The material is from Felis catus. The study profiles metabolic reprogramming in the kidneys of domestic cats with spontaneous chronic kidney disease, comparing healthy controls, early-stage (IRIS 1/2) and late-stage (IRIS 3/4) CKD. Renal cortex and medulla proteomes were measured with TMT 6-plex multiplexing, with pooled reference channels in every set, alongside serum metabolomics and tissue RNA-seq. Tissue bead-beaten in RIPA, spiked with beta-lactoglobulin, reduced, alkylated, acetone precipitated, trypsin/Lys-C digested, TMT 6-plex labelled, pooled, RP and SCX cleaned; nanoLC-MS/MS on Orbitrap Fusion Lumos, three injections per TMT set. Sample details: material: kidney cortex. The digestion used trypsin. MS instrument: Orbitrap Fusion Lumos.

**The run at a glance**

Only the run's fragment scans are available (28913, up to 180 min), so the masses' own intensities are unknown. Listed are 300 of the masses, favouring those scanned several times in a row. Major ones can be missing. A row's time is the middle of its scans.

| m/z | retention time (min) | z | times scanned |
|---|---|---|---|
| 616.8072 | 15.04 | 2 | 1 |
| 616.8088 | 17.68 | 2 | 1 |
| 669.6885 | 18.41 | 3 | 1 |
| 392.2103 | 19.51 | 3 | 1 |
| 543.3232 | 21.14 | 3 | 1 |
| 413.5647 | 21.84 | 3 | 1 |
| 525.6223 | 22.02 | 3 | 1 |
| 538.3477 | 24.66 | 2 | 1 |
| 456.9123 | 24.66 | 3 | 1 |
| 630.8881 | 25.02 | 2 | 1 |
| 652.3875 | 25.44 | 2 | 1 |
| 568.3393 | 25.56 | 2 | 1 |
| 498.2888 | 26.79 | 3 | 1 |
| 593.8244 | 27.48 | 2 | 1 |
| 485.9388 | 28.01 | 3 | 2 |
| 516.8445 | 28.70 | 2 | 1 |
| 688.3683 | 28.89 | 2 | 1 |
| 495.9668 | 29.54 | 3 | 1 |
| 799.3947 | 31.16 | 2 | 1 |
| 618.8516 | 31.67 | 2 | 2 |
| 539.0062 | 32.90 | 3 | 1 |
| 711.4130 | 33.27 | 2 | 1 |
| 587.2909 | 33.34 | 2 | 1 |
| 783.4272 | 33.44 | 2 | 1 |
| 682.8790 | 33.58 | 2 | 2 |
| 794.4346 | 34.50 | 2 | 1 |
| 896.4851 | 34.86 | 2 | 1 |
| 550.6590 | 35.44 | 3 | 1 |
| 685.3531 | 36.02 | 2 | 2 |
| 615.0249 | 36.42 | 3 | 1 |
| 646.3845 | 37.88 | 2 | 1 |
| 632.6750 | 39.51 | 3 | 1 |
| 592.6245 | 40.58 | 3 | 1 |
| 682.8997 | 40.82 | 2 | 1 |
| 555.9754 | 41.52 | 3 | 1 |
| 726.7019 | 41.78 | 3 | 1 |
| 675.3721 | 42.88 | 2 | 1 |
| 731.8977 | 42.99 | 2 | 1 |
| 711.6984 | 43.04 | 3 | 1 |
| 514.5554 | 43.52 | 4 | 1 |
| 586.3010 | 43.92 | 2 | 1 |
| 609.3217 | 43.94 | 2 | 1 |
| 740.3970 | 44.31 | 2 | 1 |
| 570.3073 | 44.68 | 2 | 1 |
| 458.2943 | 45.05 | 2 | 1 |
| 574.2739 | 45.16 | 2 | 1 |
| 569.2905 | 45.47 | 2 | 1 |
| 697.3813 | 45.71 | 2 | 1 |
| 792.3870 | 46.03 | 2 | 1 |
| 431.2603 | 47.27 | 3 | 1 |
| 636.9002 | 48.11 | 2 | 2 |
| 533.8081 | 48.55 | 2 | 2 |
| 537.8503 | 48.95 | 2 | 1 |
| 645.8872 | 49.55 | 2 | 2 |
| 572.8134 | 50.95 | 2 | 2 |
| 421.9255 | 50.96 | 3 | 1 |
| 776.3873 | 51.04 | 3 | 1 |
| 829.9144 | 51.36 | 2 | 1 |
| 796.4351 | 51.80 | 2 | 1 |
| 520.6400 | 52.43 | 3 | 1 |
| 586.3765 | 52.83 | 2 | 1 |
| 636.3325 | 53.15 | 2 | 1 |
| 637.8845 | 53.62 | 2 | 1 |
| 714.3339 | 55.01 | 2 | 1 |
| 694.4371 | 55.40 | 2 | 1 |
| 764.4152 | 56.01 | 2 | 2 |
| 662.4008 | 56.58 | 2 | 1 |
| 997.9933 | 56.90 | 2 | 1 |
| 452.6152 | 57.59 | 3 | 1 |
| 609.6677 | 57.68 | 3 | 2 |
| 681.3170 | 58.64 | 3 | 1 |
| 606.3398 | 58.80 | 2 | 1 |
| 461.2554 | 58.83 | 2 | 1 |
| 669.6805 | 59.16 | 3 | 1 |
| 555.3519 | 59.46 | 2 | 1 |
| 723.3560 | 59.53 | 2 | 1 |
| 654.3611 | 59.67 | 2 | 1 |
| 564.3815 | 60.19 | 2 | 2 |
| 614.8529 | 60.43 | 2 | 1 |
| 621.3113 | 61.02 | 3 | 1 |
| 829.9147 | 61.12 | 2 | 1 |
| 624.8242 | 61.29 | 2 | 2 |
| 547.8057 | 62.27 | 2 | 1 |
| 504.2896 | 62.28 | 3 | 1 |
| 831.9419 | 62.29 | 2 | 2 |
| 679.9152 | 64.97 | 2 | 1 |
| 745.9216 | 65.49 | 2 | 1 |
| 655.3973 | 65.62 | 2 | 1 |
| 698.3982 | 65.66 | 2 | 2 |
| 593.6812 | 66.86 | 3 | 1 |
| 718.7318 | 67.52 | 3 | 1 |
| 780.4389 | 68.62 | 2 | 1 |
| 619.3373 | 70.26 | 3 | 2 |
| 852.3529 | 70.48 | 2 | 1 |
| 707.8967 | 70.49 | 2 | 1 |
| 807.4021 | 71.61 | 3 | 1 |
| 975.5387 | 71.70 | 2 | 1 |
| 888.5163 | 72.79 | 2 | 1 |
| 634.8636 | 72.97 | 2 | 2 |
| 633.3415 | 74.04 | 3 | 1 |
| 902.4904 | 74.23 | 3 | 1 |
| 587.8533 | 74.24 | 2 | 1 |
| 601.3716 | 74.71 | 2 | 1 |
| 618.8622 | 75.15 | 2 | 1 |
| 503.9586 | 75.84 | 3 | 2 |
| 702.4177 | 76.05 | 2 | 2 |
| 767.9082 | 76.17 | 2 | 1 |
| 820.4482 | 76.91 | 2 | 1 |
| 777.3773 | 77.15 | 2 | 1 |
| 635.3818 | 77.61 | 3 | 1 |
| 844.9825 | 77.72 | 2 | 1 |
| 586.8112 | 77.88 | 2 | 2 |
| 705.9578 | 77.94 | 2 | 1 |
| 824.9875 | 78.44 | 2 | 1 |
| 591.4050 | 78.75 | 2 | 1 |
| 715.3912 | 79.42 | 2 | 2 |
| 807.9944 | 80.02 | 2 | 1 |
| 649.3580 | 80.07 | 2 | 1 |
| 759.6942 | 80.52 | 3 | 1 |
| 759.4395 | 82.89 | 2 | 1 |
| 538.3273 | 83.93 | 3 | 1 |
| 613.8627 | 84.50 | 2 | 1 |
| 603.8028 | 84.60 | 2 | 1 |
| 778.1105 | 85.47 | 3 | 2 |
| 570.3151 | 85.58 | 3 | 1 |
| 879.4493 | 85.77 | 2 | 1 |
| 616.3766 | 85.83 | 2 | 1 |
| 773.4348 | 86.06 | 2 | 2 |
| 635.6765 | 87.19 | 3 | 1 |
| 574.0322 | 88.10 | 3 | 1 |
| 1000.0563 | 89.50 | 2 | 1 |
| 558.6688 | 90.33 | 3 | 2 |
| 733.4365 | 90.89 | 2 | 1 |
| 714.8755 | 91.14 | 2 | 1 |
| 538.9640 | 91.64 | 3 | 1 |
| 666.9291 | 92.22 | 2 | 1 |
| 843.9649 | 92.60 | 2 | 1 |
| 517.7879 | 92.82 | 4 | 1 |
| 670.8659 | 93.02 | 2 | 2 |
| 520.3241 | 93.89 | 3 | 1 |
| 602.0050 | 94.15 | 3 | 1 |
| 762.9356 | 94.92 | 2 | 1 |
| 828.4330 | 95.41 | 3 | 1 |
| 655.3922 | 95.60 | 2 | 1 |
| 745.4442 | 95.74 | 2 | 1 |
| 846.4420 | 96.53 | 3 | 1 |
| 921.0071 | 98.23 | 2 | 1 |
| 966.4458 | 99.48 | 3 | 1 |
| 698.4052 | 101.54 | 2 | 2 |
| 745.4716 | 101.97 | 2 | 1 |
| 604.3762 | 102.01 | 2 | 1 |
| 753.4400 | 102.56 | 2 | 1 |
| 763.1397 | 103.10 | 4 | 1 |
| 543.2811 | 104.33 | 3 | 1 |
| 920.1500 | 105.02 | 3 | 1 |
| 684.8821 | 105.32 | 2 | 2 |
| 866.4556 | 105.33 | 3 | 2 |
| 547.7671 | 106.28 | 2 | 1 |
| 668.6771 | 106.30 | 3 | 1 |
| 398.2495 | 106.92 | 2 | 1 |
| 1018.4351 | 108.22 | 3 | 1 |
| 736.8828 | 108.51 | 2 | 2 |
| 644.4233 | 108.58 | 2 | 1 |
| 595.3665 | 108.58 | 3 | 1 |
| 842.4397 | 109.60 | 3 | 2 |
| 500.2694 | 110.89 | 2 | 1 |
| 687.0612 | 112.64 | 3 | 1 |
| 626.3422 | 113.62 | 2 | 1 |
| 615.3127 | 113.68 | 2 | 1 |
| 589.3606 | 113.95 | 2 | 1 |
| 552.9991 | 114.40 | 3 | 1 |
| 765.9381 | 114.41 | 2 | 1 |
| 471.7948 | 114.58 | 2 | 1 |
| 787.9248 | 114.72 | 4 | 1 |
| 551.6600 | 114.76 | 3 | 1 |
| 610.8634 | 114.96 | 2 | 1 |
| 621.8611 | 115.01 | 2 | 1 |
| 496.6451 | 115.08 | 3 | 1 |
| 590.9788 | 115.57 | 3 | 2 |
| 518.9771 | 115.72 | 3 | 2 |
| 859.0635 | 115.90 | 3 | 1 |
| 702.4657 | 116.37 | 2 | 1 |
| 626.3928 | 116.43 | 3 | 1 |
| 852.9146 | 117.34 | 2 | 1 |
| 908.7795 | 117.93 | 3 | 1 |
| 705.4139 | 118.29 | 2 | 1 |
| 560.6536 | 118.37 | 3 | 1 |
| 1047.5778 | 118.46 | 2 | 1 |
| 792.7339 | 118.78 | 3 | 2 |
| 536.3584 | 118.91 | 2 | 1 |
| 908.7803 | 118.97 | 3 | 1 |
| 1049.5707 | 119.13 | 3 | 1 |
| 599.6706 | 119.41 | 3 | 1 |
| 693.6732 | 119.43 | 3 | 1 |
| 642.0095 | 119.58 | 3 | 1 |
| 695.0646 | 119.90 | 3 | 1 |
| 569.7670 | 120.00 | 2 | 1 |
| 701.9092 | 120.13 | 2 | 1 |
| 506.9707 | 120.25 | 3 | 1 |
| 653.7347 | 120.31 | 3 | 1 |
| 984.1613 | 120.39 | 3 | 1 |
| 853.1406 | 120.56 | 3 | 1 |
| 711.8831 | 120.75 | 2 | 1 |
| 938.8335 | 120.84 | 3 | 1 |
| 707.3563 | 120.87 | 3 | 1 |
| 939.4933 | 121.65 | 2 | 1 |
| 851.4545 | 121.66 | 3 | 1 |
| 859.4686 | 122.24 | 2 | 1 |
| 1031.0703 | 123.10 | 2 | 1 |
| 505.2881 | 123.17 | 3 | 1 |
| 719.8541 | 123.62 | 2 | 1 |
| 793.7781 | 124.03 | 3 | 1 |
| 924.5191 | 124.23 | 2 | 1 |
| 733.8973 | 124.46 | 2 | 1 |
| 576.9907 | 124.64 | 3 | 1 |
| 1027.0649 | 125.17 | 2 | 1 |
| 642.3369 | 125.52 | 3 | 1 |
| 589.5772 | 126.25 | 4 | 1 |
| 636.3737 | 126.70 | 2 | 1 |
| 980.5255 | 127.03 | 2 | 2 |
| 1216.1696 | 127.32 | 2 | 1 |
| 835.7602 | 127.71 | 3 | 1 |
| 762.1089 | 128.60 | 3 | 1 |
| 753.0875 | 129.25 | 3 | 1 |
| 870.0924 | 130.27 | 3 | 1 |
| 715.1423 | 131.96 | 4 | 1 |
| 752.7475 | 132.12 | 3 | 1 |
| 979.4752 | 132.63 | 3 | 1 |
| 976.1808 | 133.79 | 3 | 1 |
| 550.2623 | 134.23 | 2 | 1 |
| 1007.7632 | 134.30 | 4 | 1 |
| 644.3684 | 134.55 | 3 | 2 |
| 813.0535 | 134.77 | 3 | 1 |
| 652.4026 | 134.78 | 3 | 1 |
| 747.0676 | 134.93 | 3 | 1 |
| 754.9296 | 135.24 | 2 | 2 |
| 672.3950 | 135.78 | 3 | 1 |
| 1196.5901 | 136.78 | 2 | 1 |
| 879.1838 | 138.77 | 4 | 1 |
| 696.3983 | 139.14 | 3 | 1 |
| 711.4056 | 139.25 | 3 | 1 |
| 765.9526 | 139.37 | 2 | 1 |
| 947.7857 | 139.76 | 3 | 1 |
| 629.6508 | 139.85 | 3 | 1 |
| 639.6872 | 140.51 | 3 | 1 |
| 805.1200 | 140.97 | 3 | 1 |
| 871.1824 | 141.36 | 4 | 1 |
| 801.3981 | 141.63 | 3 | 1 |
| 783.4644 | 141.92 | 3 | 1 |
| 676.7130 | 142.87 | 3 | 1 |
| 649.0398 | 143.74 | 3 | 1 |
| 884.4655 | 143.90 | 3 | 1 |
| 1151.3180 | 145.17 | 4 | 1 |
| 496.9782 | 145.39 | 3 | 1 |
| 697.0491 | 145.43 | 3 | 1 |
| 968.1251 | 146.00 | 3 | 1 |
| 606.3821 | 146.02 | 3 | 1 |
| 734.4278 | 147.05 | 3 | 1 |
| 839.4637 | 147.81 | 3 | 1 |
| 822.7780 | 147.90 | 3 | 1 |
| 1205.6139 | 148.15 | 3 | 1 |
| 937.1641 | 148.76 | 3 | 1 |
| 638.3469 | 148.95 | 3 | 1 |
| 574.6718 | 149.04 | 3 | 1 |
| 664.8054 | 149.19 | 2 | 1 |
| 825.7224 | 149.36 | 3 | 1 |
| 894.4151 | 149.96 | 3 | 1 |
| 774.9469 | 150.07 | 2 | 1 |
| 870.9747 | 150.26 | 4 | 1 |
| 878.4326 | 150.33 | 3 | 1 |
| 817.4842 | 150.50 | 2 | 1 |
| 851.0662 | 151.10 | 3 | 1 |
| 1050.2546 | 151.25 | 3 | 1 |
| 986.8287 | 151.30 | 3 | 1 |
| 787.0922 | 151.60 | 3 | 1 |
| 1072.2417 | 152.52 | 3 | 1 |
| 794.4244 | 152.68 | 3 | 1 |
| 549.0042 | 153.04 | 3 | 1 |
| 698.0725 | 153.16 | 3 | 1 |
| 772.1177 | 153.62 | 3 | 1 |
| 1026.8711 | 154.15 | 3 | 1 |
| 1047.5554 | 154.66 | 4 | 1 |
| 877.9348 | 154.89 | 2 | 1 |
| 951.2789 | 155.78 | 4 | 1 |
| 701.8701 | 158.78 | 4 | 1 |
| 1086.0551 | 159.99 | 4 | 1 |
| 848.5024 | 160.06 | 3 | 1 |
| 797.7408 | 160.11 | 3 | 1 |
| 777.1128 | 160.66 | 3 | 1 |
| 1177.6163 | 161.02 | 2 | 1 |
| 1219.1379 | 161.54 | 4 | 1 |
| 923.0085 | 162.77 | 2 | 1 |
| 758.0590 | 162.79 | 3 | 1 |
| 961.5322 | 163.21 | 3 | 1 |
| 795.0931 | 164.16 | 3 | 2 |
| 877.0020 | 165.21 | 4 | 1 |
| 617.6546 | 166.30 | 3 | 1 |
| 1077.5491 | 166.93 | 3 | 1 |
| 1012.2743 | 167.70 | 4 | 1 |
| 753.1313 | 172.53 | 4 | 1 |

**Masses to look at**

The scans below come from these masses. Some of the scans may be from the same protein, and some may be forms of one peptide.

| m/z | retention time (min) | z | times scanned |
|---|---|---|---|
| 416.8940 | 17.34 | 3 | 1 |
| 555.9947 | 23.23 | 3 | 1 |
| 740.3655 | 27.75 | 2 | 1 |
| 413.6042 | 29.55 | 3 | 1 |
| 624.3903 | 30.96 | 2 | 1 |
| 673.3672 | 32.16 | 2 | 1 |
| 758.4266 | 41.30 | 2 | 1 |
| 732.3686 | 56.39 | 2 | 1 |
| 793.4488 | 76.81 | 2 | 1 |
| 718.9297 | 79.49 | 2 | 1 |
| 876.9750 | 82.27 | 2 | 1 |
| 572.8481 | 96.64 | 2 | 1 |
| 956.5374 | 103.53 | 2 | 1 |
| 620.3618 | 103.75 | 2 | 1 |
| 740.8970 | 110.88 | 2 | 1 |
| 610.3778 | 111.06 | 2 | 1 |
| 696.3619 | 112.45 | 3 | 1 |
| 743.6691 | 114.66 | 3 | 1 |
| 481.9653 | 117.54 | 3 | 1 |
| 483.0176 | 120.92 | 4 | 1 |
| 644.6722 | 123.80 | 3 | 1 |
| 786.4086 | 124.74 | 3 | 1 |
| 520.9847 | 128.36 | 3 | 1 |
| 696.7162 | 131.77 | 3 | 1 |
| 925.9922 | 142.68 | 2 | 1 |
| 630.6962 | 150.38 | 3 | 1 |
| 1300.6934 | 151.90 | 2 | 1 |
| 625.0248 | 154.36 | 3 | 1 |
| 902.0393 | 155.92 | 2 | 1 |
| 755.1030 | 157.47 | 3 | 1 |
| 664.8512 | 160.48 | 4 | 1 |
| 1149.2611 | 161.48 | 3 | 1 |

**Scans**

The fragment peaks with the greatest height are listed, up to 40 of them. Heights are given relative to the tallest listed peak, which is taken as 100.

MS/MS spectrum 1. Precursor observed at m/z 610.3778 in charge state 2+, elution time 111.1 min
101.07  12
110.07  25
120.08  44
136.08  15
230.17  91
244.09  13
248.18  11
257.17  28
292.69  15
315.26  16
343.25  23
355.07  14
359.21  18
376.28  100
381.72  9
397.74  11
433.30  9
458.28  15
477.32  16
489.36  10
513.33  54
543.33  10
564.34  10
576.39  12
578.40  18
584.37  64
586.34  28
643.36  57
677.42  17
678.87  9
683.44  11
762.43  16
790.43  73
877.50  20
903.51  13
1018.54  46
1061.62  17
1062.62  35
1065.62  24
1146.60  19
What it could be: {"[TMT6plex]-IAELMGK[TMT6plex]": 0.98}
From: Dihydropyrimidine dehydrogenase [NADP(+)] (DPYD, A0ABI7YEE6)
Fragment ions: y(1) = 376.28; y(2) = 433.30; y(3) = 564.34; y(4) = 677.42; y(6) = 877.50; b(1) = 343.25; b(3) = 543.33; a(1) = 315.26; intact tag = 230.17
Likely co-fragmented peptide: [TMT6plex]-EVQGFLDQVAHK[TMT6plex], 3+, precursor 610.35. Ions: b(2) = 458.28; y(2) = 513.33; y(3) = 584.37; b(3) = 586.34; b(4) = 643.36; y(4) = 683.44; b(5) = 790.43; b(6) = 903.51; b(7) = 1018.54; b(8) = 1146.60

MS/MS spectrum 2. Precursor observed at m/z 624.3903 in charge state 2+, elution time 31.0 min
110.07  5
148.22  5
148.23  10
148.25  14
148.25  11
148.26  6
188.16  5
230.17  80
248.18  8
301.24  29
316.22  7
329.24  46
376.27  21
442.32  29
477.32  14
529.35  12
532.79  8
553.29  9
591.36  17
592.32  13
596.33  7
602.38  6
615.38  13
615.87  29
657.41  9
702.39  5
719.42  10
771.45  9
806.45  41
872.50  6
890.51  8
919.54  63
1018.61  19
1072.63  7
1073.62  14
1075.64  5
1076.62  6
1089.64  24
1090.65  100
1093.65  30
What it could be: {"[TMT6plex]-VLSQNTK[TMT6plex]": 0.99}
From: T-complex protein 1 subunit gamma (CCT3, A0ABI7XF76)
Fragment ions: y(1) = 376.27; y(2) = 477.32; y(3) = 591.36; y(4) = 719.42; y(5) = 806.45; y(6) = 919.54; b(1) = 329.24; b(2) = 442.32; b(3) = 529.35; b(4) = 657.41; b(5) = 771.45; b(6) = 872.50; y(4)-NH3 = 702.39; a(1) = 301.24; p-H2O++ = 615.38; p-NH3++ = 615.87; intact tag = 230.17

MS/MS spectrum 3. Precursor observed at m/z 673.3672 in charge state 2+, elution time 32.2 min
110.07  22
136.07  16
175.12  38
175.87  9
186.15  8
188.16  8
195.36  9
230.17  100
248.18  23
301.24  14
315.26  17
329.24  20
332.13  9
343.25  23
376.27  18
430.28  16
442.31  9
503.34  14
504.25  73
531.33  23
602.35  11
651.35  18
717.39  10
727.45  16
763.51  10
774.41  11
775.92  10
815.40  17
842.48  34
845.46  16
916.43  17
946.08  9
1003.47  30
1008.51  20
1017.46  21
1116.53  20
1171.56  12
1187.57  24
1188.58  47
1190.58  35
What it could be: {"[TMT6plex]-ISTPVDTNNR": 0.99}
From: T-complex protein 1 subunit gamma (CCT3, A0ABI7XF76)
Fragment ions: y(1) = 175.12; y(4) = 504.25; y(7) = 815.40; y(8) = 916.43; y(9) = 1003.47; b(1) = 343.25; b(2) = 430.28; b(3) = 531.33; b(5) = 727.45; b(6) = 842.48; a(1) = 315.26; a(3) = 503.34; intact tag = 230.17

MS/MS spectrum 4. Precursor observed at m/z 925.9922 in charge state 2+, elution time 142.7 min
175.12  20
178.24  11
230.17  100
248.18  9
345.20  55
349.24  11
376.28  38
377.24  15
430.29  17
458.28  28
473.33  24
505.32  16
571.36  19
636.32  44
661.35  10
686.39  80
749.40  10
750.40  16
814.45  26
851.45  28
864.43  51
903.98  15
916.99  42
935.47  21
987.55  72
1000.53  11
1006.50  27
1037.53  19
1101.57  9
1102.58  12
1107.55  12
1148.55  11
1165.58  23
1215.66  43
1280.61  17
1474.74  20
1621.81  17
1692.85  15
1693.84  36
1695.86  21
What it could be: {"[TMT6plex]-DILDQWTNMEK[TMT6plex]": 0.99}
From: medium-chain acyl-CoA ligase (ACSM3, A0ABI7Z0V5)
Fragment ions: y(1) = 376.28; y(2) = 505.32; y(4) = 750.40; y(5) = 851.45; y(6) = 1037.53; y(7) = 1165.58; y(8) = 1280.61; b(1) = 345.20; b(2) = 458.28; b(3) = 571.36; b(4) = 686.39; b(5) = 814.45; b(6) = 1000.53; b(7) = 1101.57; y(7)-NH3 = 1148.55; a(2) = 430.29; p-H2O++ = 916.99; intact tag = 230.17; b(7) isotope = 1102.58

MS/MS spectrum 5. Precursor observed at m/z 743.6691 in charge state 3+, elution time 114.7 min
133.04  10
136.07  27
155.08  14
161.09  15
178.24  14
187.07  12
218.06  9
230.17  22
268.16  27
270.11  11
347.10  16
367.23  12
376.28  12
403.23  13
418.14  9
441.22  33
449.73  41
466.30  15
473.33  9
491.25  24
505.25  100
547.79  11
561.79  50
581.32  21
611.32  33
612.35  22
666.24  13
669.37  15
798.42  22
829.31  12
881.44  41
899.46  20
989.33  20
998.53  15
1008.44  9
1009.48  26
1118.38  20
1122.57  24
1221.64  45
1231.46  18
What it could be: {"[TMT6plex]-DGPLGETVLEC[Carbamidomethyl]YNC[Carbamidomethyl]GC[Carbamidomethyl]R": 0.99}
From: Upf1 domain-containing protein (UPF1, A0ABI8AFG5)
Fragment ions: y(5) = 666.24; y(6) = 829.31; y(7) = 989.33; y(8) = 1118.38; y(9) = 1231.46; b(4) = 612.35; b(5) = 669.37; b(6) = 798.42; b(7) = 899.46; b(8) = 998.53; internal GPL = 268.16; Imm-C(cam) = 133.04; Imm-Y = 136.07; intact tag = 230.17

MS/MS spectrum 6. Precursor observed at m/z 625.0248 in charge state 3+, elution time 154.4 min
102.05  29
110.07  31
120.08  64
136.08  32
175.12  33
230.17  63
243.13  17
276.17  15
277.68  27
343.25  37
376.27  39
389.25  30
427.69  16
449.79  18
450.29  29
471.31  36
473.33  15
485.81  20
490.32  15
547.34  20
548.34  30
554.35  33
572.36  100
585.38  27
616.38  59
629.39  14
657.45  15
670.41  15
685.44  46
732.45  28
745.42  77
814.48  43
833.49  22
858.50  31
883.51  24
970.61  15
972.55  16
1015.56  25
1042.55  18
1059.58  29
What it could be: {"[TMT6plex]-IQTLESNLENLLTR": 0.99}
From: TBC1 domain family member 4 (TBC1D4, A0ABI7W380)
Fragment ions: y(1) = 175.12; y(2) = 276.17; y(3) = 389.25; y(5) = 616.38; y(6) = 745.42; y(7) = 858.50; y(8) = 972.55; y(9) = 1059.58; b(1) = 343.25; b(2) = 471.31; b(3) = 572.36; b(4) = 685.44; b(5) = 814.48; b(7) = 1015.56; y(9)-NH3 = 1042.55; b(3)-H2O = 554.35; b(6)-H2O = 883.51; a(4) = 657.45; internal LE = 243.13; Imm-E = 102.05; intact tag = 230.17

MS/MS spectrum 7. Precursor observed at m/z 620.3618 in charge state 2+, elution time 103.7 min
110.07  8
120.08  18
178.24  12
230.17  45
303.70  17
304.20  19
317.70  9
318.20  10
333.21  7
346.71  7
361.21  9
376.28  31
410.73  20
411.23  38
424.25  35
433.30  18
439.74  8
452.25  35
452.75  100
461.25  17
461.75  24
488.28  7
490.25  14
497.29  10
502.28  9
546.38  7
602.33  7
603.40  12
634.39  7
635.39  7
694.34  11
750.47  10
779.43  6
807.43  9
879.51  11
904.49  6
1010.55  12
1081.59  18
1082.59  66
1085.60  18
What it could be: {"[TMT6plex]-MEFGLGK[TMT6plex]": 0.99}
From: Serpin B10 (SERPINB10, A0ABI7X796)
Fragment ions: y(1) = 376.28; y(2) = 433.30; y(3) = 546.38; y(4) = 603.40; y(5) = 750.47; y(6) = 879.51; b(1) = 361.21; b(2) = 490.25; b(4) = 694.34; b(5) = 807.43; a(1) = 333.21; a(5) = 779.43; Imm-F = 120.08; intact tag = 230.17

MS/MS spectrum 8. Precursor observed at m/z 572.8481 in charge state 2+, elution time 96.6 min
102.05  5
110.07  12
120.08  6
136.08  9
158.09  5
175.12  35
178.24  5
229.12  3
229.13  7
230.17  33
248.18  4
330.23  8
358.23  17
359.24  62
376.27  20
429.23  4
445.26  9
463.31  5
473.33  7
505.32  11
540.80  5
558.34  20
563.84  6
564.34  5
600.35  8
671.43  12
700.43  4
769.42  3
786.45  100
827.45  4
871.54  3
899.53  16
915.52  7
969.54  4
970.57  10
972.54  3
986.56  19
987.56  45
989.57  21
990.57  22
What it could be: {"[TMT6plex]-QSLLDLAR": 0.70, "[TMT6plex]-QSILDLAR": 0.30}
From: Branched-chain-amino-acid aminotransferase (BCAT2, A0ABI8AA92)
Fragment ions (top candidate): y(1) = 175.12; y(3) = 359.24; y(6) = 700.43; b(1) = 358.23; b(2) = 445.26; b(3) = 558.34; b(4) = 671.43; b(5) = 786.45; b(6) = 899.53; b(7) = 970.57; y(1)-NH3 = 158.09; y(2)-NH3 = 229.13; b(5)-NH3 = 769.42; a(1) = 330.23; a(6) = 871.54; p-H2O++ = 563.84; p-NH3++ = 564.34; internal LD = 229.12; internal SLLD = 429.23; intact tag = 230.17

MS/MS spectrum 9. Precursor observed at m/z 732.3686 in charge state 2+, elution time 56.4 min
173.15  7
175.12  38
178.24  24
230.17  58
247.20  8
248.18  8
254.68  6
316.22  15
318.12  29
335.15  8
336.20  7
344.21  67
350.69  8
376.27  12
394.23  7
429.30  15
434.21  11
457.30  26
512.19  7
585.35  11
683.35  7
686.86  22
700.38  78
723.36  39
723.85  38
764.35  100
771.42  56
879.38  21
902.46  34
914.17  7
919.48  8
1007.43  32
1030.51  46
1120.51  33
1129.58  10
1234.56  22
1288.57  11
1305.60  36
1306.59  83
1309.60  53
What it could be: {"[TMT6plex]-NLQDAMQVC[Carbamidomethyl]R": 0.99}
From: T-complex protein 1 subunit gamma (CCT3, A0ABI7XF76)
Fragment ions: y(1) = 175.12; y(2) = 335.15; y(3) = 434.21; y(6) = 764.35; y(7) = 879.38; y(8) = 1007.43; y(9) = 1120.51; b(1) = 344.21; b(2) = 457.30; b(3) = 585.35; b(4) = 700.38; b(5) = 771.42; b(6) = 902.46; b(7) = 1030.51; b(8) = 1129.58; y(2)-NH3 = 318.12; b(4)-NH3 = 683.35; a(1) = 316.22; a(2) = 429.30; p-H2O++ = 723.36; p-NH3++ = 723.85; intact tag = 230.17

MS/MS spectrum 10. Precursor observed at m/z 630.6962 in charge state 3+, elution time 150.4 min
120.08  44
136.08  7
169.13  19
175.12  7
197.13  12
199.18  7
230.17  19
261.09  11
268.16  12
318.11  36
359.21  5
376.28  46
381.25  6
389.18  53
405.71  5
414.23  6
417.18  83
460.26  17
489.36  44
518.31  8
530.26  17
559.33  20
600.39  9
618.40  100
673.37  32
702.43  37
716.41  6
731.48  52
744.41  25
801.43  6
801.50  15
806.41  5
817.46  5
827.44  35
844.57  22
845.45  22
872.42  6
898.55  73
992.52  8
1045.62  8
What it could be: {"[TMT6plex]-ETVNATFPVAIVMLR": 0.99}
From: deoxyribose-phosphate aldolase (DERA, A0ABI7Z4I7)
Fragment ions: y(1) = 175.12; y(4) = 518.31; y(6) = 702.43; y(7) = 801.50; y(8) = 898.55; y(9) = 1045.62; b(1) = 359.21; b(2) = 460.26; b(3) = 559.33; b(4) = 673.37; b(5) = 744.41; b(6) = 845.45; b(7) = 992.52; b(6)-H2O = 827.44; a(5) = 716.41; a(6) = 817.46; internal PVA = 268.16; internal PVAI = 381.25; Imm-F = 120.08; intact tag = 230.17

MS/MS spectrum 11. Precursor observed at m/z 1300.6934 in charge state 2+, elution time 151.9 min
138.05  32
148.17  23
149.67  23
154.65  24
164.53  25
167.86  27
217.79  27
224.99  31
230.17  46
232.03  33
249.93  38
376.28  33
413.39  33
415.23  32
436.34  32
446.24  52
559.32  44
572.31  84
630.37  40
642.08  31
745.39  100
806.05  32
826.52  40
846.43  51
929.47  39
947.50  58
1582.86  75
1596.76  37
What it could be: {"[TMT6plex]-ESLADTTAPSLINIMIEPQATR": 0.90}
From: 2-hydroxyacyl-CoA lyase (HACL1, A0ABI7ZXF7)
Fragment ions: y(5) = 572.31; y(14) = 1582.86; b(2) = 446.24; b(3) = 559.32; b(4) = 630.37; b(5) = 745.39; b(6) = 846.43; b(7) = 947.50; b(7)-H2O = 929.47; intact tag = 230.17

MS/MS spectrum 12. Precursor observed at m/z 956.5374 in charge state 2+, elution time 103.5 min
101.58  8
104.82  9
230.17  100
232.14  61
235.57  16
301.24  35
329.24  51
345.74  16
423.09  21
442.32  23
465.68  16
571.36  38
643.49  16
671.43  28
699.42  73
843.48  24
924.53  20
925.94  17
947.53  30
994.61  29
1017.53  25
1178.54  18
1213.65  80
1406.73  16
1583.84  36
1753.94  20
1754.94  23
What it could be: {"[TMT6plex]-VLEQPVVVQSVGTDGR": 0.90}
From: Large ribosomal subunit protein mL37 (MRPL37, A0ABI7YJP6)
Fragment ions: y(2) = 232.14; y(10) = 1017.53; y(12) = 1213.65; y(15) = 1583.84; b(1) = 329.24; b(2) = 442.32; b(3) = 571.36; b(4) = 699.42; b(7) = 994.61; a(1) = 301.24; a(4) = 671.43; p-H2O++ = 947.53; intact tag = 230.17

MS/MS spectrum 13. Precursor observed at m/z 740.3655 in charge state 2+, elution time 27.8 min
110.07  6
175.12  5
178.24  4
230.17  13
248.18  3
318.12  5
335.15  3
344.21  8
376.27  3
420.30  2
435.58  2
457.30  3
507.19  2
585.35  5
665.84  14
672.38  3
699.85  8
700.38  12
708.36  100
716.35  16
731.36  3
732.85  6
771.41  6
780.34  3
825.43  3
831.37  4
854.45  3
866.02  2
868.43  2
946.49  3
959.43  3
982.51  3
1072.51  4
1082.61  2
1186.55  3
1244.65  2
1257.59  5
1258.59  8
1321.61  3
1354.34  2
Compared with scan 9, this peptide measures about 15.99 Da heavier. The peaks in common include scan 9's b(1), b(2), b(3), b(4), b(5), y(1) and y(2). Shifted by that mass: that scan's y(6) to 780.34.
What it could be: {"[TMT6plex]-NLQDAM[Oxidation]QVC[Carbamidomethyl]R": 0.99}
From: T-complex protein 1 subunit gamma (CCT3, A0ABI7XF76)
Fragment ions: y(1) = 175.12; y(2) = 335.15; y(6) = 780.34; b(1) = 344.21; b(2) = 457.30; b(3) = 585.35; b(4) = 700.38; b(5) = 771.41; y(2)-NH3 = 318.12; y(6)-CH4SO = 716.35; y(7)-CH4SO = 831.37; y(8)-CH4SO = 959.43; y(9)-CH4SO = 1072.51; b(6)-CH4SO = 854.45; b(7)-CH4SO = 982.51; a(4) = 672.38; p-CH4SO++ = 708.36; p-H2O++ = 731.36; intact tag = 230.17

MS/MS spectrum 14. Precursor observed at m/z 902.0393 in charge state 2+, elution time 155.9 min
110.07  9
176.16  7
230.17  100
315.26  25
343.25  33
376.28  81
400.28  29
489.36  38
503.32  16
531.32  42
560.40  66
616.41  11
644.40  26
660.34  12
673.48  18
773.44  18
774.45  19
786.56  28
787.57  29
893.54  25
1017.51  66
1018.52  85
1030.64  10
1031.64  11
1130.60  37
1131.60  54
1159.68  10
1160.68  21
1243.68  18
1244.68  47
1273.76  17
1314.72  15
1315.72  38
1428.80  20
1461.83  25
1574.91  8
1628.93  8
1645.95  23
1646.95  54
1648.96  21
What it could be: {"[TMT6plex]-LGMLEEDLIALK[TMT6plex]": 0.99}
From: 3-hydroxyisobutyryl-CoA hydrolase (HIBCH, A0ABI7ZCK7)
Fragment ions: y(1) = 376.28; y(2) = 489.36; y(3) = 560.40; y(4) = 673.48; y(5) = 786.56; y(7) = 1030.64; y(8) = 1159.68; b(1) = 343.25; b(2) = 400.28; b(3) = 531.32; b(4) = 644.40; b(5) = 773.44; b(7) = 1017.51; b(8) = 1130.60; b(9) = 1243.68; b(10) = 1314.72; a(1) = 315.26; a(3) = 503.32; a(4) = 616.41; intact tag = 230.17; y(7) isotope = 1031.64

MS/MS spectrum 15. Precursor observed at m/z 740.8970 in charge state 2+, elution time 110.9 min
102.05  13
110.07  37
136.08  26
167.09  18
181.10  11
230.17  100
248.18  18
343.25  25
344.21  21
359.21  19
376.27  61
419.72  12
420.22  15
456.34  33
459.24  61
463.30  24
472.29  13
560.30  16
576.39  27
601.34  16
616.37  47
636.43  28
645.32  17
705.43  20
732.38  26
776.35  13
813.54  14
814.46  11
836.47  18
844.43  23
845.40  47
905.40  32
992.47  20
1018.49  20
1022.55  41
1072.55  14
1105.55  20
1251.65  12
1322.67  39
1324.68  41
What it could be: {"[TMT6plex]-NDWMELSK[TMT6plex]": 0.99}
From: Dihydropyrimidine dehydrogenase [NADP(+)] (DPYD, A0ABI7YEE6)
Fragment ions: y(1) = 376.27; y(2) = 463.30; y(3) = 576.39; y(4) = 705.43; y(5) = 836.47; y(6) = 1022.55; b(1) = 344.21; b(2) = 459.24; b(3) = 645.32; b(4) = 776.35; b(5) = 905.40; b(6) = 1018.49; p-NH3++ = 732.38; Imm-E = 102.05; intact tag = 230.17

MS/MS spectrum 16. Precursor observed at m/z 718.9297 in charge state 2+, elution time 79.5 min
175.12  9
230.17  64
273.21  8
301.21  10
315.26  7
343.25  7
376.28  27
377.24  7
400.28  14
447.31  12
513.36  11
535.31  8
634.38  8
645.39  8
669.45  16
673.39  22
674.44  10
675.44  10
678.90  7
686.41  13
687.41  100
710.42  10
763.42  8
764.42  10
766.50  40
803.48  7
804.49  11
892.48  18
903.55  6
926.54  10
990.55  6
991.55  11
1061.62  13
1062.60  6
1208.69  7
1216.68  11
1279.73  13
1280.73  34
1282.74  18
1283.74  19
What it could be: {"[TMT6plex]-FGTVEGAVAK[TMT6plex]": 0.99}
From: Prostaglandin E synthase 2 (PTGES2, A0ABI7YMA4)
Fragment ions: y(1) = 376.28; y(2) = 447.31; y(5) = 674.44; y(6) = 803.48; b(1) = 377.24; b(3) = 535.31; b(4) = 634.38; b(5) = 763.42; b(8) = 990.55; p-NH3++ = 710.42; intact tag = 230.17

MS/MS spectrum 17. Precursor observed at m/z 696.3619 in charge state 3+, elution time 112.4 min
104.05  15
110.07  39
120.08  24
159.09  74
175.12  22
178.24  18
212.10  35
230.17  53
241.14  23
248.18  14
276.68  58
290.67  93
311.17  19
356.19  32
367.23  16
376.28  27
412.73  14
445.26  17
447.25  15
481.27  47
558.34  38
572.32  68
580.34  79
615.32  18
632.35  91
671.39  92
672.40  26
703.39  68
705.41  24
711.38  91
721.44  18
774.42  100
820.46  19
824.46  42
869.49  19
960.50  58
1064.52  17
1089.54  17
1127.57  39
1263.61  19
What it could be: {"[TMT6plex]-HNVMISSEWAAPNVFR": 0.99}
From: Methanethiol oxidase (SELENBP1, A0ABI7Z859)
Fragment ions: y(1) = 175.12; y(5) = 632.35; y(6) = 703.39; y(7) = 774.42; y(8) = 960.50; y(9) = 1089.54; y(11) = 1263.61; b(1) = 367.23; b(2) = 481.27; b(2)++ = 241.14; b(3) = 580.34; b(3)++ = 290.67; b(4) = 711.38; b(4)++ = 356.19; b(5) = 824.46; b(5)++ = 412.73; b(8) = 1127.57; y(5)-NH3 = 615.32; b(6)-H2O++ = 447.25; internal PN = 212.10; internal PNV = 311.17; Imm-M = 104.05; Imm-H = 110.07; Imm-F = 120.08; Imm-W = 159.09; intact tag = 230.17

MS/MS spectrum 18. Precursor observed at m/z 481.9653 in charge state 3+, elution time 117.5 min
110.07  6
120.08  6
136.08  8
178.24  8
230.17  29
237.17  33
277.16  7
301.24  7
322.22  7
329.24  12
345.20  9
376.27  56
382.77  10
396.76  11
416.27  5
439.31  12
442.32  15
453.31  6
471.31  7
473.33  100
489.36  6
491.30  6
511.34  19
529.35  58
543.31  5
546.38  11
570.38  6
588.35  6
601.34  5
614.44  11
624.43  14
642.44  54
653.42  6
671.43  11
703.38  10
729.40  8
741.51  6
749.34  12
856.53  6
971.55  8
What it could be: {"[TMT6plex]-VLSLVDDPK[TMT6plex]": 0.99}
From: Large ribosomal subunit protein mL37 (MRPL37, A0ABI7YJP6)
Fragment ions: y(1) = 376.27; y(2) = 473.33; y(2)++ = 237.17; y(3) = 588.35; y(4) = 703.38; b(1) = 329.24; b(2) = 442.32; b(3) = 529.35; b(4) = 642.44; b(5) = 741.51; b(6) = 856.53; b(7) = 971.55; b(3)-H2O = 511.34; b(4)-H2O = 624.43; a(1) = 301.24; a(4) = 614.44; intact tag = 230.17

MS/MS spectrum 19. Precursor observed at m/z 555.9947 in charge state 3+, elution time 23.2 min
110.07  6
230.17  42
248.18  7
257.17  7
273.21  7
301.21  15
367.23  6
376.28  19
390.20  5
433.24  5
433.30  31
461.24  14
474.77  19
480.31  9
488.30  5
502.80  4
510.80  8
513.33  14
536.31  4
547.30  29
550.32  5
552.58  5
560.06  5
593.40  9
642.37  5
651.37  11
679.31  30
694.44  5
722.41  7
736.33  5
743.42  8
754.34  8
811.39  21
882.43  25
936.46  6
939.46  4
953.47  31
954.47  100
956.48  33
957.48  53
What it could be: {"[TMT6plex]-HLITTQTEHK[TMT6plex]": 0.90}
From: cysteine desulfurase (NFS1, A0ABI7ZVE7)
Fragment ions: y(1) = 376.28; y(2) = 513.33; y(2)++ = 257.17; y(3) = 642.37; y(4) = 743.42; b(1) = 367.23; b(2) = 480.31; b(3) = 593.40; b(4) = 694.44; p-NH3+++ = 550.32; Imm-H = 110.07; intact tag = 230.17

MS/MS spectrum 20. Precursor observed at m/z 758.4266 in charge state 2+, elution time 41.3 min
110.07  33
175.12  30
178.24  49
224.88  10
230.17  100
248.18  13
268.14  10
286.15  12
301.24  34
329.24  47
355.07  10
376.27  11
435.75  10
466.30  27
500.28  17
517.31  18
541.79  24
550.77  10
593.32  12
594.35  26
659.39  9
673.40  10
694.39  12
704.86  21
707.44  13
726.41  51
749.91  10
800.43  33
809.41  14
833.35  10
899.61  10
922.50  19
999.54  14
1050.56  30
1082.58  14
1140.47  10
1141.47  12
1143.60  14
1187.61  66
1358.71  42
What it could be: {"[TMT6plex]-VHQLYETIQR": 0.99}
From: Dynactin subunit 2 (DCTN2, A0ABI7YXV2)
Fragment ions: y(1) = 175.12; y(4) = 517.31; y(6) = 809.41; y(7) = 922.50; y(8) = 1050.56; y(9) = 1187.61; b(1) = 329.24; b(2) = 466.30; b(3) = 594.35; b(4) = 707.44; b(5)++ = 435.75; b(6) = 999.54; b(6)++ = 500.28; y(2)-NH3 = 286.15; b(7)-H2O = 1082.58; b(7)-H2O++ = 541.79; a(1) = 301.24; p-NH3++ = 749.91; Imm-H = 110.07; intact tag = 230.17

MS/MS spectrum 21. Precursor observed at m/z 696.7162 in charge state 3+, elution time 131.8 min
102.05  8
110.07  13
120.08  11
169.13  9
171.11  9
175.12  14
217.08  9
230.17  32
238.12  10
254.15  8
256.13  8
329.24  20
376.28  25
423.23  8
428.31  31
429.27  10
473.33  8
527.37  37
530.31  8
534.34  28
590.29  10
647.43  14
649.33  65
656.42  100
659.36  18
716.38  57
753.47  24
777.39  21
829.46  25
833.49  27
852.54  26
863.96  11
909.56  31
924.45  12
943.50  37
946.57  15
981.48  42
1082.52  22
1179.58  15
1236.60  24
What it could be: {"[TMT6plex]-VVVEPVGPTGFQPETFR": 0.99}
From: Large ribosomal subunit protein mL37 (MRPL37, A0ABI7YJP6)
Fragment ions: y(1) = 175.12; y(3) = 423.23; y(5) = 649.33; y(6) = 777.39; y(7) = 924.45; y(8) = 981.48; y(9) = 1082.52; y(10) = 1179.58; y(10)++ = 590.29; y(11) = 1236.60; b(1) = 329.24; b(2) = 428.31; b(3) = 527.37; b(4) = 656.42; b(5) = 753.47; b(6) = 852.54; b(7) = 909.56; internal GPT-H2O = 238.12; internal PVG = 254.15; internal GPT = 256.13; Imm-E = 102.05; Imm-F = 120.08; intact tag = 230.17

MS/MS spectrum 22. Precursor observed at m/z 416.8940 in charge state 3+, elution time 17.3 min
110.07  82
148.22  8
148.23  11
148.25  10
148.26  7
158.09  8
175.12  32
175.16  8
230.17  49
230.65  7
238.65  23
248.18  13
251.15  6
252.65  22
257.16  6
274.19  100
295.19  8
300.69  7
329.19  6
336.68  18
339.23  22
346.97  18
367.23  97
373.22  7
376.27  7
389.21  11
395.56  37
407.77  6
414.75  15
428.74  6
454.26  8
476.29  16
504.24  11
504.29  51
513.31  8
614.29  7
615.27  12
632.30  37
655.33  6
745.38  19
What it could be: {"[TMT6plex]-HHLQDDVR": 0.99}
From: Prostaglandin E synthase 2 (PTGES2, A0ABI7YMA4)
Fragment ions: y(1) = 175.12; y(2) = 274.19; y(3) = 389.21; y(4) = 504.24; y(5) = 632.30; y(6) = 745.38; b(1) = 367.23; b(2) = 504.29; b(2)++ = 252.65; b(4)++ = 373.22; y(1)-NH3 = 158.09; y(2)-NH3 = 257.16; y(5)-H2O = 614.29; y(5)-NH3 = 615.27; a(1) = 339.23; a(2) = 476.29; internal HL = 251.15; Imm-H = 110.07; intact tag = 230.17

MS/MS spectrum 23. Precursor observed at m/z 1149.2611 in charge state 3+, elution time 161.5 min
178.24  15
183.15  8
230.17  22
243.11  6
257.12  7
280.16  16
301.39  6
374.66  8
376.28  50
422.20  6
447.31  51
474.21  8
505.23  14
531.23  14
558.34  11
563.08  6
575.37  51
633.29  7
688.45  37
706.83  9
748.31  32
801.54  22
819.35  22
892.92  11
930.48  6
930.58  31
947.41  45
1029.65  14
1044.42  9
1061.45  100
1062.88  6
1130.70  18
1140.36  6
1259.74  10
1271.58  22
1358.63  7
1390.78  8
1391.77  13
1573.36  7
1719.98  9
What it could be: {"[TMT6plex]-C[Carbamidomethyl]DQDAQNPLSAGLQGASLMETVELLQAK[TMT6plex]": 0.99}
From: Dynactin subunit 2 (DCTN2, A0ABI7YXV2)
Fragment ions: y(1) = 376.28; y(2) = 447.31; y(3) = 575.37; y(4) = 688.45; y(5) = 801.54; y(6) = 930.58; y(7) = 1029.65; y(8) = 1130.70; y(9) = 1259.74; y(10) = 1390.78; b(2) = 505.23; b(3) = 633.29; b(4) = 748.31; b(5) = 819.35; b(6) = 947.41; b(7) = 1061.45; b(9) = 1271.58; b(10) = 1358.63; y(3)-NH3 = 558.34; b(7)-NH3 = 1044.42; internal QN = 243.11; internal QGA = 257.12; intact tag = 230.17

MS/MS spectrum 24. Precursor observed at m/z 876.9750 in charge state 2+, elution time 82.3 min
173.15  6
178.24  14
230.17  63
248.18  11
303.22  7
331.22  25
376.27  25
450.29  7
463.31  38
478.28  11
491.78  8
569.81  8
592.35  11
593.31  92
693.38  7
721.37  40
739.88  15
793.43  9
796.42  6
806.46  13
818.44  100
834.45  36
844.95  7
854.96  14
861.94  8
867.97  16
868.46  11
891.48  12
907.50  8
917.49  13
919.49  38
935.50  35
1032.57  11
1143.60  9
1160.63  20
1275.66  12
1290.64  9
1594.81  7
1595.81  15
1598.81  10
What it could be: {"[TMT6plex]-TFDQLTPEESK[TMT6plex]": 0.99}
From: Calumenin (CALU, A0ABI7WYY8)
Fragment ions: y(1) = 376.27; y(2) = 463.31; y(3) = 592.35; y(5) = 818.44; y(6) = 919.49; y(8) = 1160.63; y(9) = 1275.66; b(1) = 331.22; b(2) = 478.28; b(3) = 593.31; b(4) = 721.37; b(5) = 834.45; b(6) = 935.50; b(9) = 1290.64; b(6)-H2O = 917.49; a(1) = 303.22; a(2) = 450.29; a(4) = 693.38; a(5) = 806.46; a(6) = 907.50; p-H2O++ = 867.97; p-NH3++ = 868.46; intact tag = 230.17

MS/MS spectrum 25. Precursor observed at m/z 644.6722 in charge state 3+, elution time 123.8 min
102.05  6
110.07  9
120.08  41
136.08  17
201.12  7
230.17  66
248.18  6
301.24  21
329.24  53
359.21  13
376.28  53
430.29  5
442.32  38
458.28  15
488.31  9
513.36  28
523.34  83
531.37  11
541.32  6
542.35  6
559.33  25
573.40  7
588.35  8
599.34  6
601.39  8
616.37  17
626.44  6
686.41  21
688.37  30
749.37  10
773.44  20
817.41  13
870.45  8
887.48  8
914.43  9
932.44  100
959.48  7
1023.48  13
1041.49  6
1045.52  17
What it could be: {"[TMT6plex]-EVTEEDLNSYFK[TMT6plex]": 0.99}
From: 3-hydroxyisobutyryl-CoA hydrolase (HIBCH, A0ABI7ZCK7)
Fragment ions: y(1) = 376.28; y(2) = 523.34; y(3) = 686.41; y(4) = 773.44; y(5) = 887.48; b(1) = 359.21; b(2) = 458.28; b(3) = 559.33; b(4) = 688.37; b(5) = 817.41; b(6) = 932.44; b(7) = 1045.52; y(5)-NH3 = 870.45; b(3)-H2O = 541.32; b(6)-H2O = 914.43; a(2) = 430.29; internal VT = 201.12; Imm-E = 102.05; Imm-F = 120.08; Imm-Y = 136.08; intact tag = 230.17

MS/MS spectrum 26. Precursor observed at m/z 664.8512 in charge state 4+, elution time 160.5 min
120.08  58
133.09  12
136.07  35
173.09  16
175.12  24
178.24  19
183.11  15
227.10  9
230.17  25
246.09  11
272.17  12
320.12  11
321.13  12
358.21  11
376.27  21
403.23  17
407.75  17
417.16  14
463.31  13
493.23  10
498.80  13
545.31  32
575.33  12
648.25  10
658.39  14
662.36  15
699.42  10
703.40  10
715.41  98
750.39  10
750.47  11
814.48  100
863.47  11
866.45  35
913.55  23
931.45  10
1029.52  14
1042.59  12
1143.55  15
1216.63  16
What it could be: {"[TMT6plex]-TVDIGVVTAEDALNYGFSGVMLR": 0.99}
From: NADH dehydrogenase [ubiquinone] iron-sulfur protein 2, mitochondrial (NDUFS2, A0ABI7XZL4)
Fragment ions: y(1) = 175.12; y(5) = 575.33; y(6) = 662.36; y(8) = 866.45; y(9) = 1029.52; y(10) = 1143.55; b(3) = 545.31; b(4) = 658.39; b(5) = 715.41; b(6) = 814.48; b(7) = 913.55; internal TA = 173.09; internal TAED = 417.16; Imm-F = 120.08; Imm-Y = 136.07; intact tag = 230.17

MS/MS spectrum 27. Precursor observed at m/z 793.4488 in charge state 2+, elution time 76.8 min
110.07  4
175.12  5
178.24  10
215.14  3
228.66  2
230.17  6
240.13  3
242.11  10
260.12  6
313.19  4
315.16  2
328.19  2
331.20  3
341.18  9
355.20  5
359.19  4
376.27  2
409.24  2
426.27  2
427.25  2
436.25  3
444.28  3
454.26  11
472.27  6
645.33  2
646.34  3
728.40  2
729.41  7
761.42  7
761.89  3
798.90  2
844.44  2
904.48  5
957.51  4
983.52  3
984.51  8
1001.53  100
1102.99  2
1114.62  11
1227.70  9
What it could be: {"TGTVLIPGTTQLTQR": 0.90}
From: medium-chain acyl-CoA ligase (ACSM3, A0ABI7Z0V5)
Fragment ions: y(1) = 175.12; y(8) = 904.48; y(9) = 1001.53; y(10) = 1114.62; y(11) = 1227.70; b(3) = 260.12; b(4) = 359.19; b(5) = 472.27; y(6)-H2O = 728.40; y(9)-H2O = 983.52; y(9)-NH3 = 984.51; b(3)-H2O = 242.11; b(4)-H2O = 341.18; b(5)-H2O = 454.26; a(4) = 331.20; a(5) = 444.28; internal LT = 215.14

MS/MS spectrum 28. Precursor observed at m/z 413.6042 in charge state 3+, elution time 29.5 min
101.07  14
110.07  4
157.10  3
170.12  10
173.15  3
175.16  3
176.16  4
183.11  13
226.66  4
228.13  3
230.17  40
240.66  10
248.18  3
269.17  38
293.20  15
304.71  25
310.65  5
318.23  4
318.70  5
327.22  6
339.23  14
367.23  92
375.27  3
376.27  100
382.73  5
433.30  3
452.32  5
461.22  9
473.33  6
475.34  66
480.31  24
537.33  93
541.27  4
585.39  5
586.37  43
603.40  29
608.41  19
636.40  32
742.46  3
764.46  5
What it could be: no peptide assigned

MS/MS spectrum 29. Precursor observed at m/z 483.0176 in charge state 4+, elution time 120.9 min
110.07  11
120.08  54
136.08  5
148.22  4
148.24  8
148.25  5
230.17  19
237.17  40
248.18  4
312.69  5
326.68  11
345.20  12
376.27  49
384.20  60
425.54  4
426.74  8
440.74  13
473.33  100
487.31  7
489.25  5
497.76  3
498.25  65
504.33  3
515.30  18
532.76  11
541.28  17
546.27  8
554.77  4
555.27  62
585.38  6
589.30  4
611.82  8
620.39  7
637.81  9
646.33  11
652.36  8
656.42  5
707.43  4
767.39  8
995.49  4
What it could be: {"[TMT6plex]-N[Deamidated]GIHDLDNISFPK[TMT6plex]": 0.99}
From: Proteasome subunit beta (PSMB2, A0A2D0UJY9)
Fragment ions: y(1) = 376.27; y(2) = 473.33; y(2)++ = 237.17; y(3) = 620.39; y(4) = 707.43; b(1) = 345.20; b(3) = 515.30; b(4) = 652.36; b(4)++ = 326.68; b(5) = 767.39; b(5)++ = 384.20; b(6)++ = 440.74; b(7) = 995.49; b(7)++ = 498.25; b(8)++ = 555.27; b(9)++ = 611.82; b(7)-H2O++ = 489.25; b(8)-H2O++ = 546.27; b(10)-H2O++ = 646.33; a(3) = 487.31; Imm-H = 110.07; Imm-F = 120.08; intact tag = 230.17

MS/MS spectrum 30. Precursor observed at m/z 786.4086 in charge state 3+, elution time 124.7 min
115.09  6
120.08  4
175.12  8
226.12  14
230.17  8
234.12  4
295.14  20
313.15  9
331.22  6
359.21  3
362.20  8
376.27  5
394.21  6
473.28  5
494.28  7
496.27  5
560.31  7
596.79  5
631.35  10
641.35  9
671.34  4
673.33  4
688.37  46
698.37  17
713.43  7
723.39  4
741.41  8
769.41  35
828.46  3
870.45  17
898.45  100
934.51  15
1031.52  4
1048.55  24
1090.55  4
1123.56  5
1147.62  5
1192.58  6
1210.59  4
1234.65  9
What it could be: {"[TMT6plex]-TYFGAEPQSVNFVGASGQIR": 0.99}
From: Serpin B10 (SERPINB10, A0ABI7X796)
Fragment ions: y(1) = 175.12; y(4) = 473.28; y(5) = 560.31; y(6) = 631.35; y(7) = 688.37; y(9) = 934.51; y(10) = 1048.55; y(11) = 1147.62; y(12) = 1234.65; b(1) = 331.22; b(2) = 494.28; b(3) = 641.35; b(4) = 698.37; b(5) = 769.41; b(6) = 898.45; b(8) = 1123.56; b(9) = 1210.59; y(7)-NH3 = 671.34; y(10)-NH3 = 1031.52; b(9)-H2O = 1192.58; a(5) = 741.41; a(6) = 870.45; internal PQ = 226.12; internal PQS-H2O = 295.14; internal PQS = 313.15; internal PQSVNF = 673.33; Imm-F = 120.08; intact tag = 230.17
Likely co-fragmented peptide: [TMT6plex]-EHINLGC[Carbamidomethyl]DVDFDIAGPSIR, 3+, precursor 786.40. Ions: b(2) = 496.27; y(7) = 713.43; b(4) = 723.39; y(8) = 828.46; y(10) = 1090.55

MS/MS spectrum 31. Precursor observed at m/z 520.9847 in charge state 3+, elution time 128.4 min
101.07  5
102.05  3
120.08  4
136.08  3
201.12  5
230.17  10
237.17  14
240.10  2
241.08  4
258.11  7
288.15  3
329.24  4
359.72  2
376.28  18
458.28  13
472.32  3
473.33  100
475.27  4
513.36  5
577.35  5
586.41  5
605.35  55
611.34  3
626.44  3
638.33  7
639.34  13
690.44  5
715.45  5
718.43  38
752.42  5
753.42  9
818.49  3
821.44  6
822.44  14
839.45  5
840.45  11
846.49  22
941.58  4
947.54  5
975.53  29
What it could be: {"[TMT6plex]-VEFIQELPK[TMT6plex]": 0.99}
From: medium-chain acyl-CoA ligase (ACSM3, A0ABI7Z0V5)
Fragment ions: y(1) = 376.28; y(2) = 473.33; y(2)++ = 237.17; y(3) = 586.41; y(4) = 715.45; b(1) = 329.24; b(2) = 458.28; b(3) = 605.35; b(4) = 718.43; b(5) = 846.49; b(6) = 975.53; a(3) = 577.35; a(4) = 690.44; a(5) = 818.49; a(6) = 947.54; internal QE-H2O = 240.10; internal QE = 258.11; Imm-Q = 101.07; Imm-E = 102.05; Imm-F = 120.08; intact tag = 230.17

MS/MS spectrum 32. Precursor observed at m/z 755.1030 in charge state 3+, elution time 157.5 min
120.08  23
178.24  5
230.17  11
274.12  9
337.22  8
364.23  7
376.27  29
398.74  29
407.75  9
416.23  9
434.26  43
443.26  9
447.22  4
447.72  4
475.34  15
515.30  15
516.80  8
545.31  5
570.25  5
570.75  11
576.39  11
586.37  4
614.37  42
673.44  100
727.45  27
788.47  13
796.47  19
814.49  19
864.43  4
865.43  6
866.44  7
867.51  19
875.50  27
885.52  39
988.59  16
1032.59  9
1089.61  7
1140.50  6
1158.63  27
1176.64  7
What it could be: {"[TMT6plex]-ADVVISAFGSVLSDPTVK[TMT6plex]": 0.99}
From: Dihydropyrimidine dehydrogenase [NADP(+)] (DPYD, A0ABI7YEE6)
Fragment ions: y(1) = 376.27; y(2) = 475.34; y(3) = 576.39; y(4) = 673.44; y(4)++ = 337.22; y(5) = 788.47; y(6) = 875.50; y(7) = 988.59; b(2) = 416.23; b(3) = 515.30; b(4) = 614.37; b(5) = 727.45; b(6) = 814.49; b(7) = 885.52; b(8) = 1032.59; b(9) = 1089.61; b(10) = 1176.64; b(6)-H2O = 796.47; b(7)-H2O = 867.51; b(10)-H2O = 1158.63; a(4) = 586.37; Imm-F = 120.08; intact tag = 230.17

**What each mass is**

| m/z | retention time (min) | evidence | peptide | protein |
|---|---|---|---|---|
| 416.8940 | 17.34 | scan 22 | [TMT6plex]-HHLQDDVR | PTGES2 |
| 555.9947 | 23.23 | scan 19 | [TMT6plex]-HLITTQTEHK[TMT6plex] | NFS1 |
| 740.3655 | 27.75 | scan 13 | [TMT6plex]-NLQDAM[Oxidation]QVC[Carbamidomethyl]R | CCT3 |
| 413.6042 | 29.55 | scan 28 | unassigned | - |
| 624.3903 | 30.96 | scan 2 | [TMT6plex]-VLSQNTK[TMT6plex] | CCT3 |
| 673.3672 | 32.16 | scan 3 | [TMT6plex]-ISTPVDTNNR | CCT3 |
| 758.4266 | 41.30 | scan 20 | [TMT6plex]-VHQLYETIQR | DCTN2 |
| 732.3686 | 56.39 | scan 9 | [TMT6plex]-NLQDAMQVC[Carbamidomethyl]R | CCT3 |
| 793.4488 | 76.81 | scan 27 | TGTVLIPGTTQLTQR | ACSM3 |
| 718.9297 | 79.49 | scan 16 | [TMT6plex]-FGTVEGAVAK[TMT6plex] | PTGES2 |
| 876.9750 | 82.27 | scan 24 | [TMT6plex]-TFDQLTPEESK[TMT6plex] | CALU |
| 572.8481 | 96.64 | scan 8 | [TMT6plex]-QSLLDLAR (I or L uncertain) | BCAT2 |
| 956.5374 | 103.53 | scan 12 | [TMT6plex]-VLEQPVVVQSVGTDGR | MRPL37 |
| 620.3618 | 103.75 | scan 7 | [TMT6plex]-MEFGLGK[TMT6plex] | SERPINB10 |
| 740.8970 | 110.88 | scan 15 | [TMT6plex]-NDWMELSK[TMT6plex] | DPYD |
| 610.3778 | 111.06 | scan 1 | [TMT6plex]-IAELMGK[TMT6plex] | DPYD |
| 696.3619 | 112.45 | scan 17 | [TMT6plex]-HNVMISSEWAAPNVFR | SELENBP1 |
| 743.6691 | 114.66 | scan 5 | [TMT6plex]-DGPLGETVLEC[Carbamidomethyl]YNC[Carbamidomethyl]GC[Carbamidomethyl]R | UPF1 |
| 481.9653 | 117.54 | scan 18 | [TMT6plex]-VLSLVDDPK[TMT6plex] | MRPL37 |
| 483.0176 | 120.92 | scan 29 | [TMT6plex]-N[Deamidated]GIHDLDNISFPK[TMT6plex] | PSMB2 |
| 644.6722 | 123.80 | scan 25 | [TMT6plex]-EVTEEDLNSYFK[TMT6plex] | HIBCH |
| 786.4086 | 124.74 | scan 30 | [TMT6plex]-TYFGAEPQSVNFVGASGQIR | SERPINB10 |
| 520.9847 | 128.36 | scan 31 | [TMT6plex]-VEFIQELPK[TMT6plex] | ACSM3 |
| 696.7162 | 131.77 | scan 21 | [TMT6plex]-VVVEPVGPTGFQPETFR | MRPL37 |
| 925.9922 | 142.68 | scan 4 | [TMT6plex]-DILDQWTNMEK[TMT6plex] | ACSM3 |
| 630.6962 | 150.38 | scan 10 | [TMT6plex]-ETVNATFPVAIVMLR | DERA |
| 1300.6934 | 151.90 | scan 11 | [TMT6plex]-ESLADTTAPSLINIMIEPQATR | HACL1 |
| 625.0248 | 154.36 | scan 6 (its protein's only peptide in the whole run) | [TMT6plex]-IQTLESNLENLLTR | TBC1D4 (rests on one peptide) |
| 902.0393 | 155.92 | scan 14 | [TMT6plex]-LGMLEEDLIALK[TMT6plex] | HIBCH |
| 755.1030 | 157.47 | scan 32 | [TMT6plex]-ADVVISAFGSVLSDPTVK[TMT6plex] | DPYD |
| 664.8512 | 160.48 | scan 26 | [TMT6plex]-TVDIGVVTAEDALNYGFSGVMLR | NDUFS2 |
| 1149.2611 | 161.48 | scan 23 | [TMT6plex]-C[Carbamidomethyl]DQDAQNPLSAGLQGASLMETVELLQAK[TMT6plex] | DCTN2 |

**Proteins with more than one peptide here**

- Scans 1, 15 and 32: 3 peptides of Dihydropyrimidine dehydrogenase [NADP(+)] (DPYD, A0ABI7YEE6). These scans cover residues 431-448, 648-655 and 868-874 of its 1045 residues.
- Scans 2, 3, 9 and 13: 3 peptides of T-complex protein 1 subunit gamma (CCT3, A0ABI7XF76). These scans cover residues 9-15, 140-149 and 390-399 of its 545 residues.
- Scans 4, 27 and 31: 3 peptides of medium-chain acyl-CoA ligase (ACSM3, A0ABI7Z0V5). These scans cover residues 63-73, 143-157 and 559-567 of its 586 residues.
- Scans 7 and 30: 2 peptides of Serpin B10 (SERPINB10, A0ABI7X796). These scans cover residues 77-83 and 131-150 of its 396 residues.
- Scans 12, 18 and 21: 3 peptides of Large ribosomal subunit protein mL37 (MRPL37, A0ABI7YJP6). These scans cover residues 136-144, 335-350 and 396-412 of its 423 residues.
- Scans 14 and 25: 2 peptides of 3-hydroxyisobutyryl-CoA hydrolase (HIBCH, A0ABI7ZCK7). These scans cover residues 222-233 and 398-409 of its 418 residues.
- Scans 16 and 22: 2 peptides of Prostaglandin E synthase 2 (PTGES2, A0ABI7YMA4). These scans cover residues 267-276 and 294-301 of its 372 residues.
- Scans 20 and 23: 2 peptides of Dynactin subunit 2 (DCTN2, A0ABI7YXV2). These scans cover residues 244-271 and 313-322 of its 441 residues.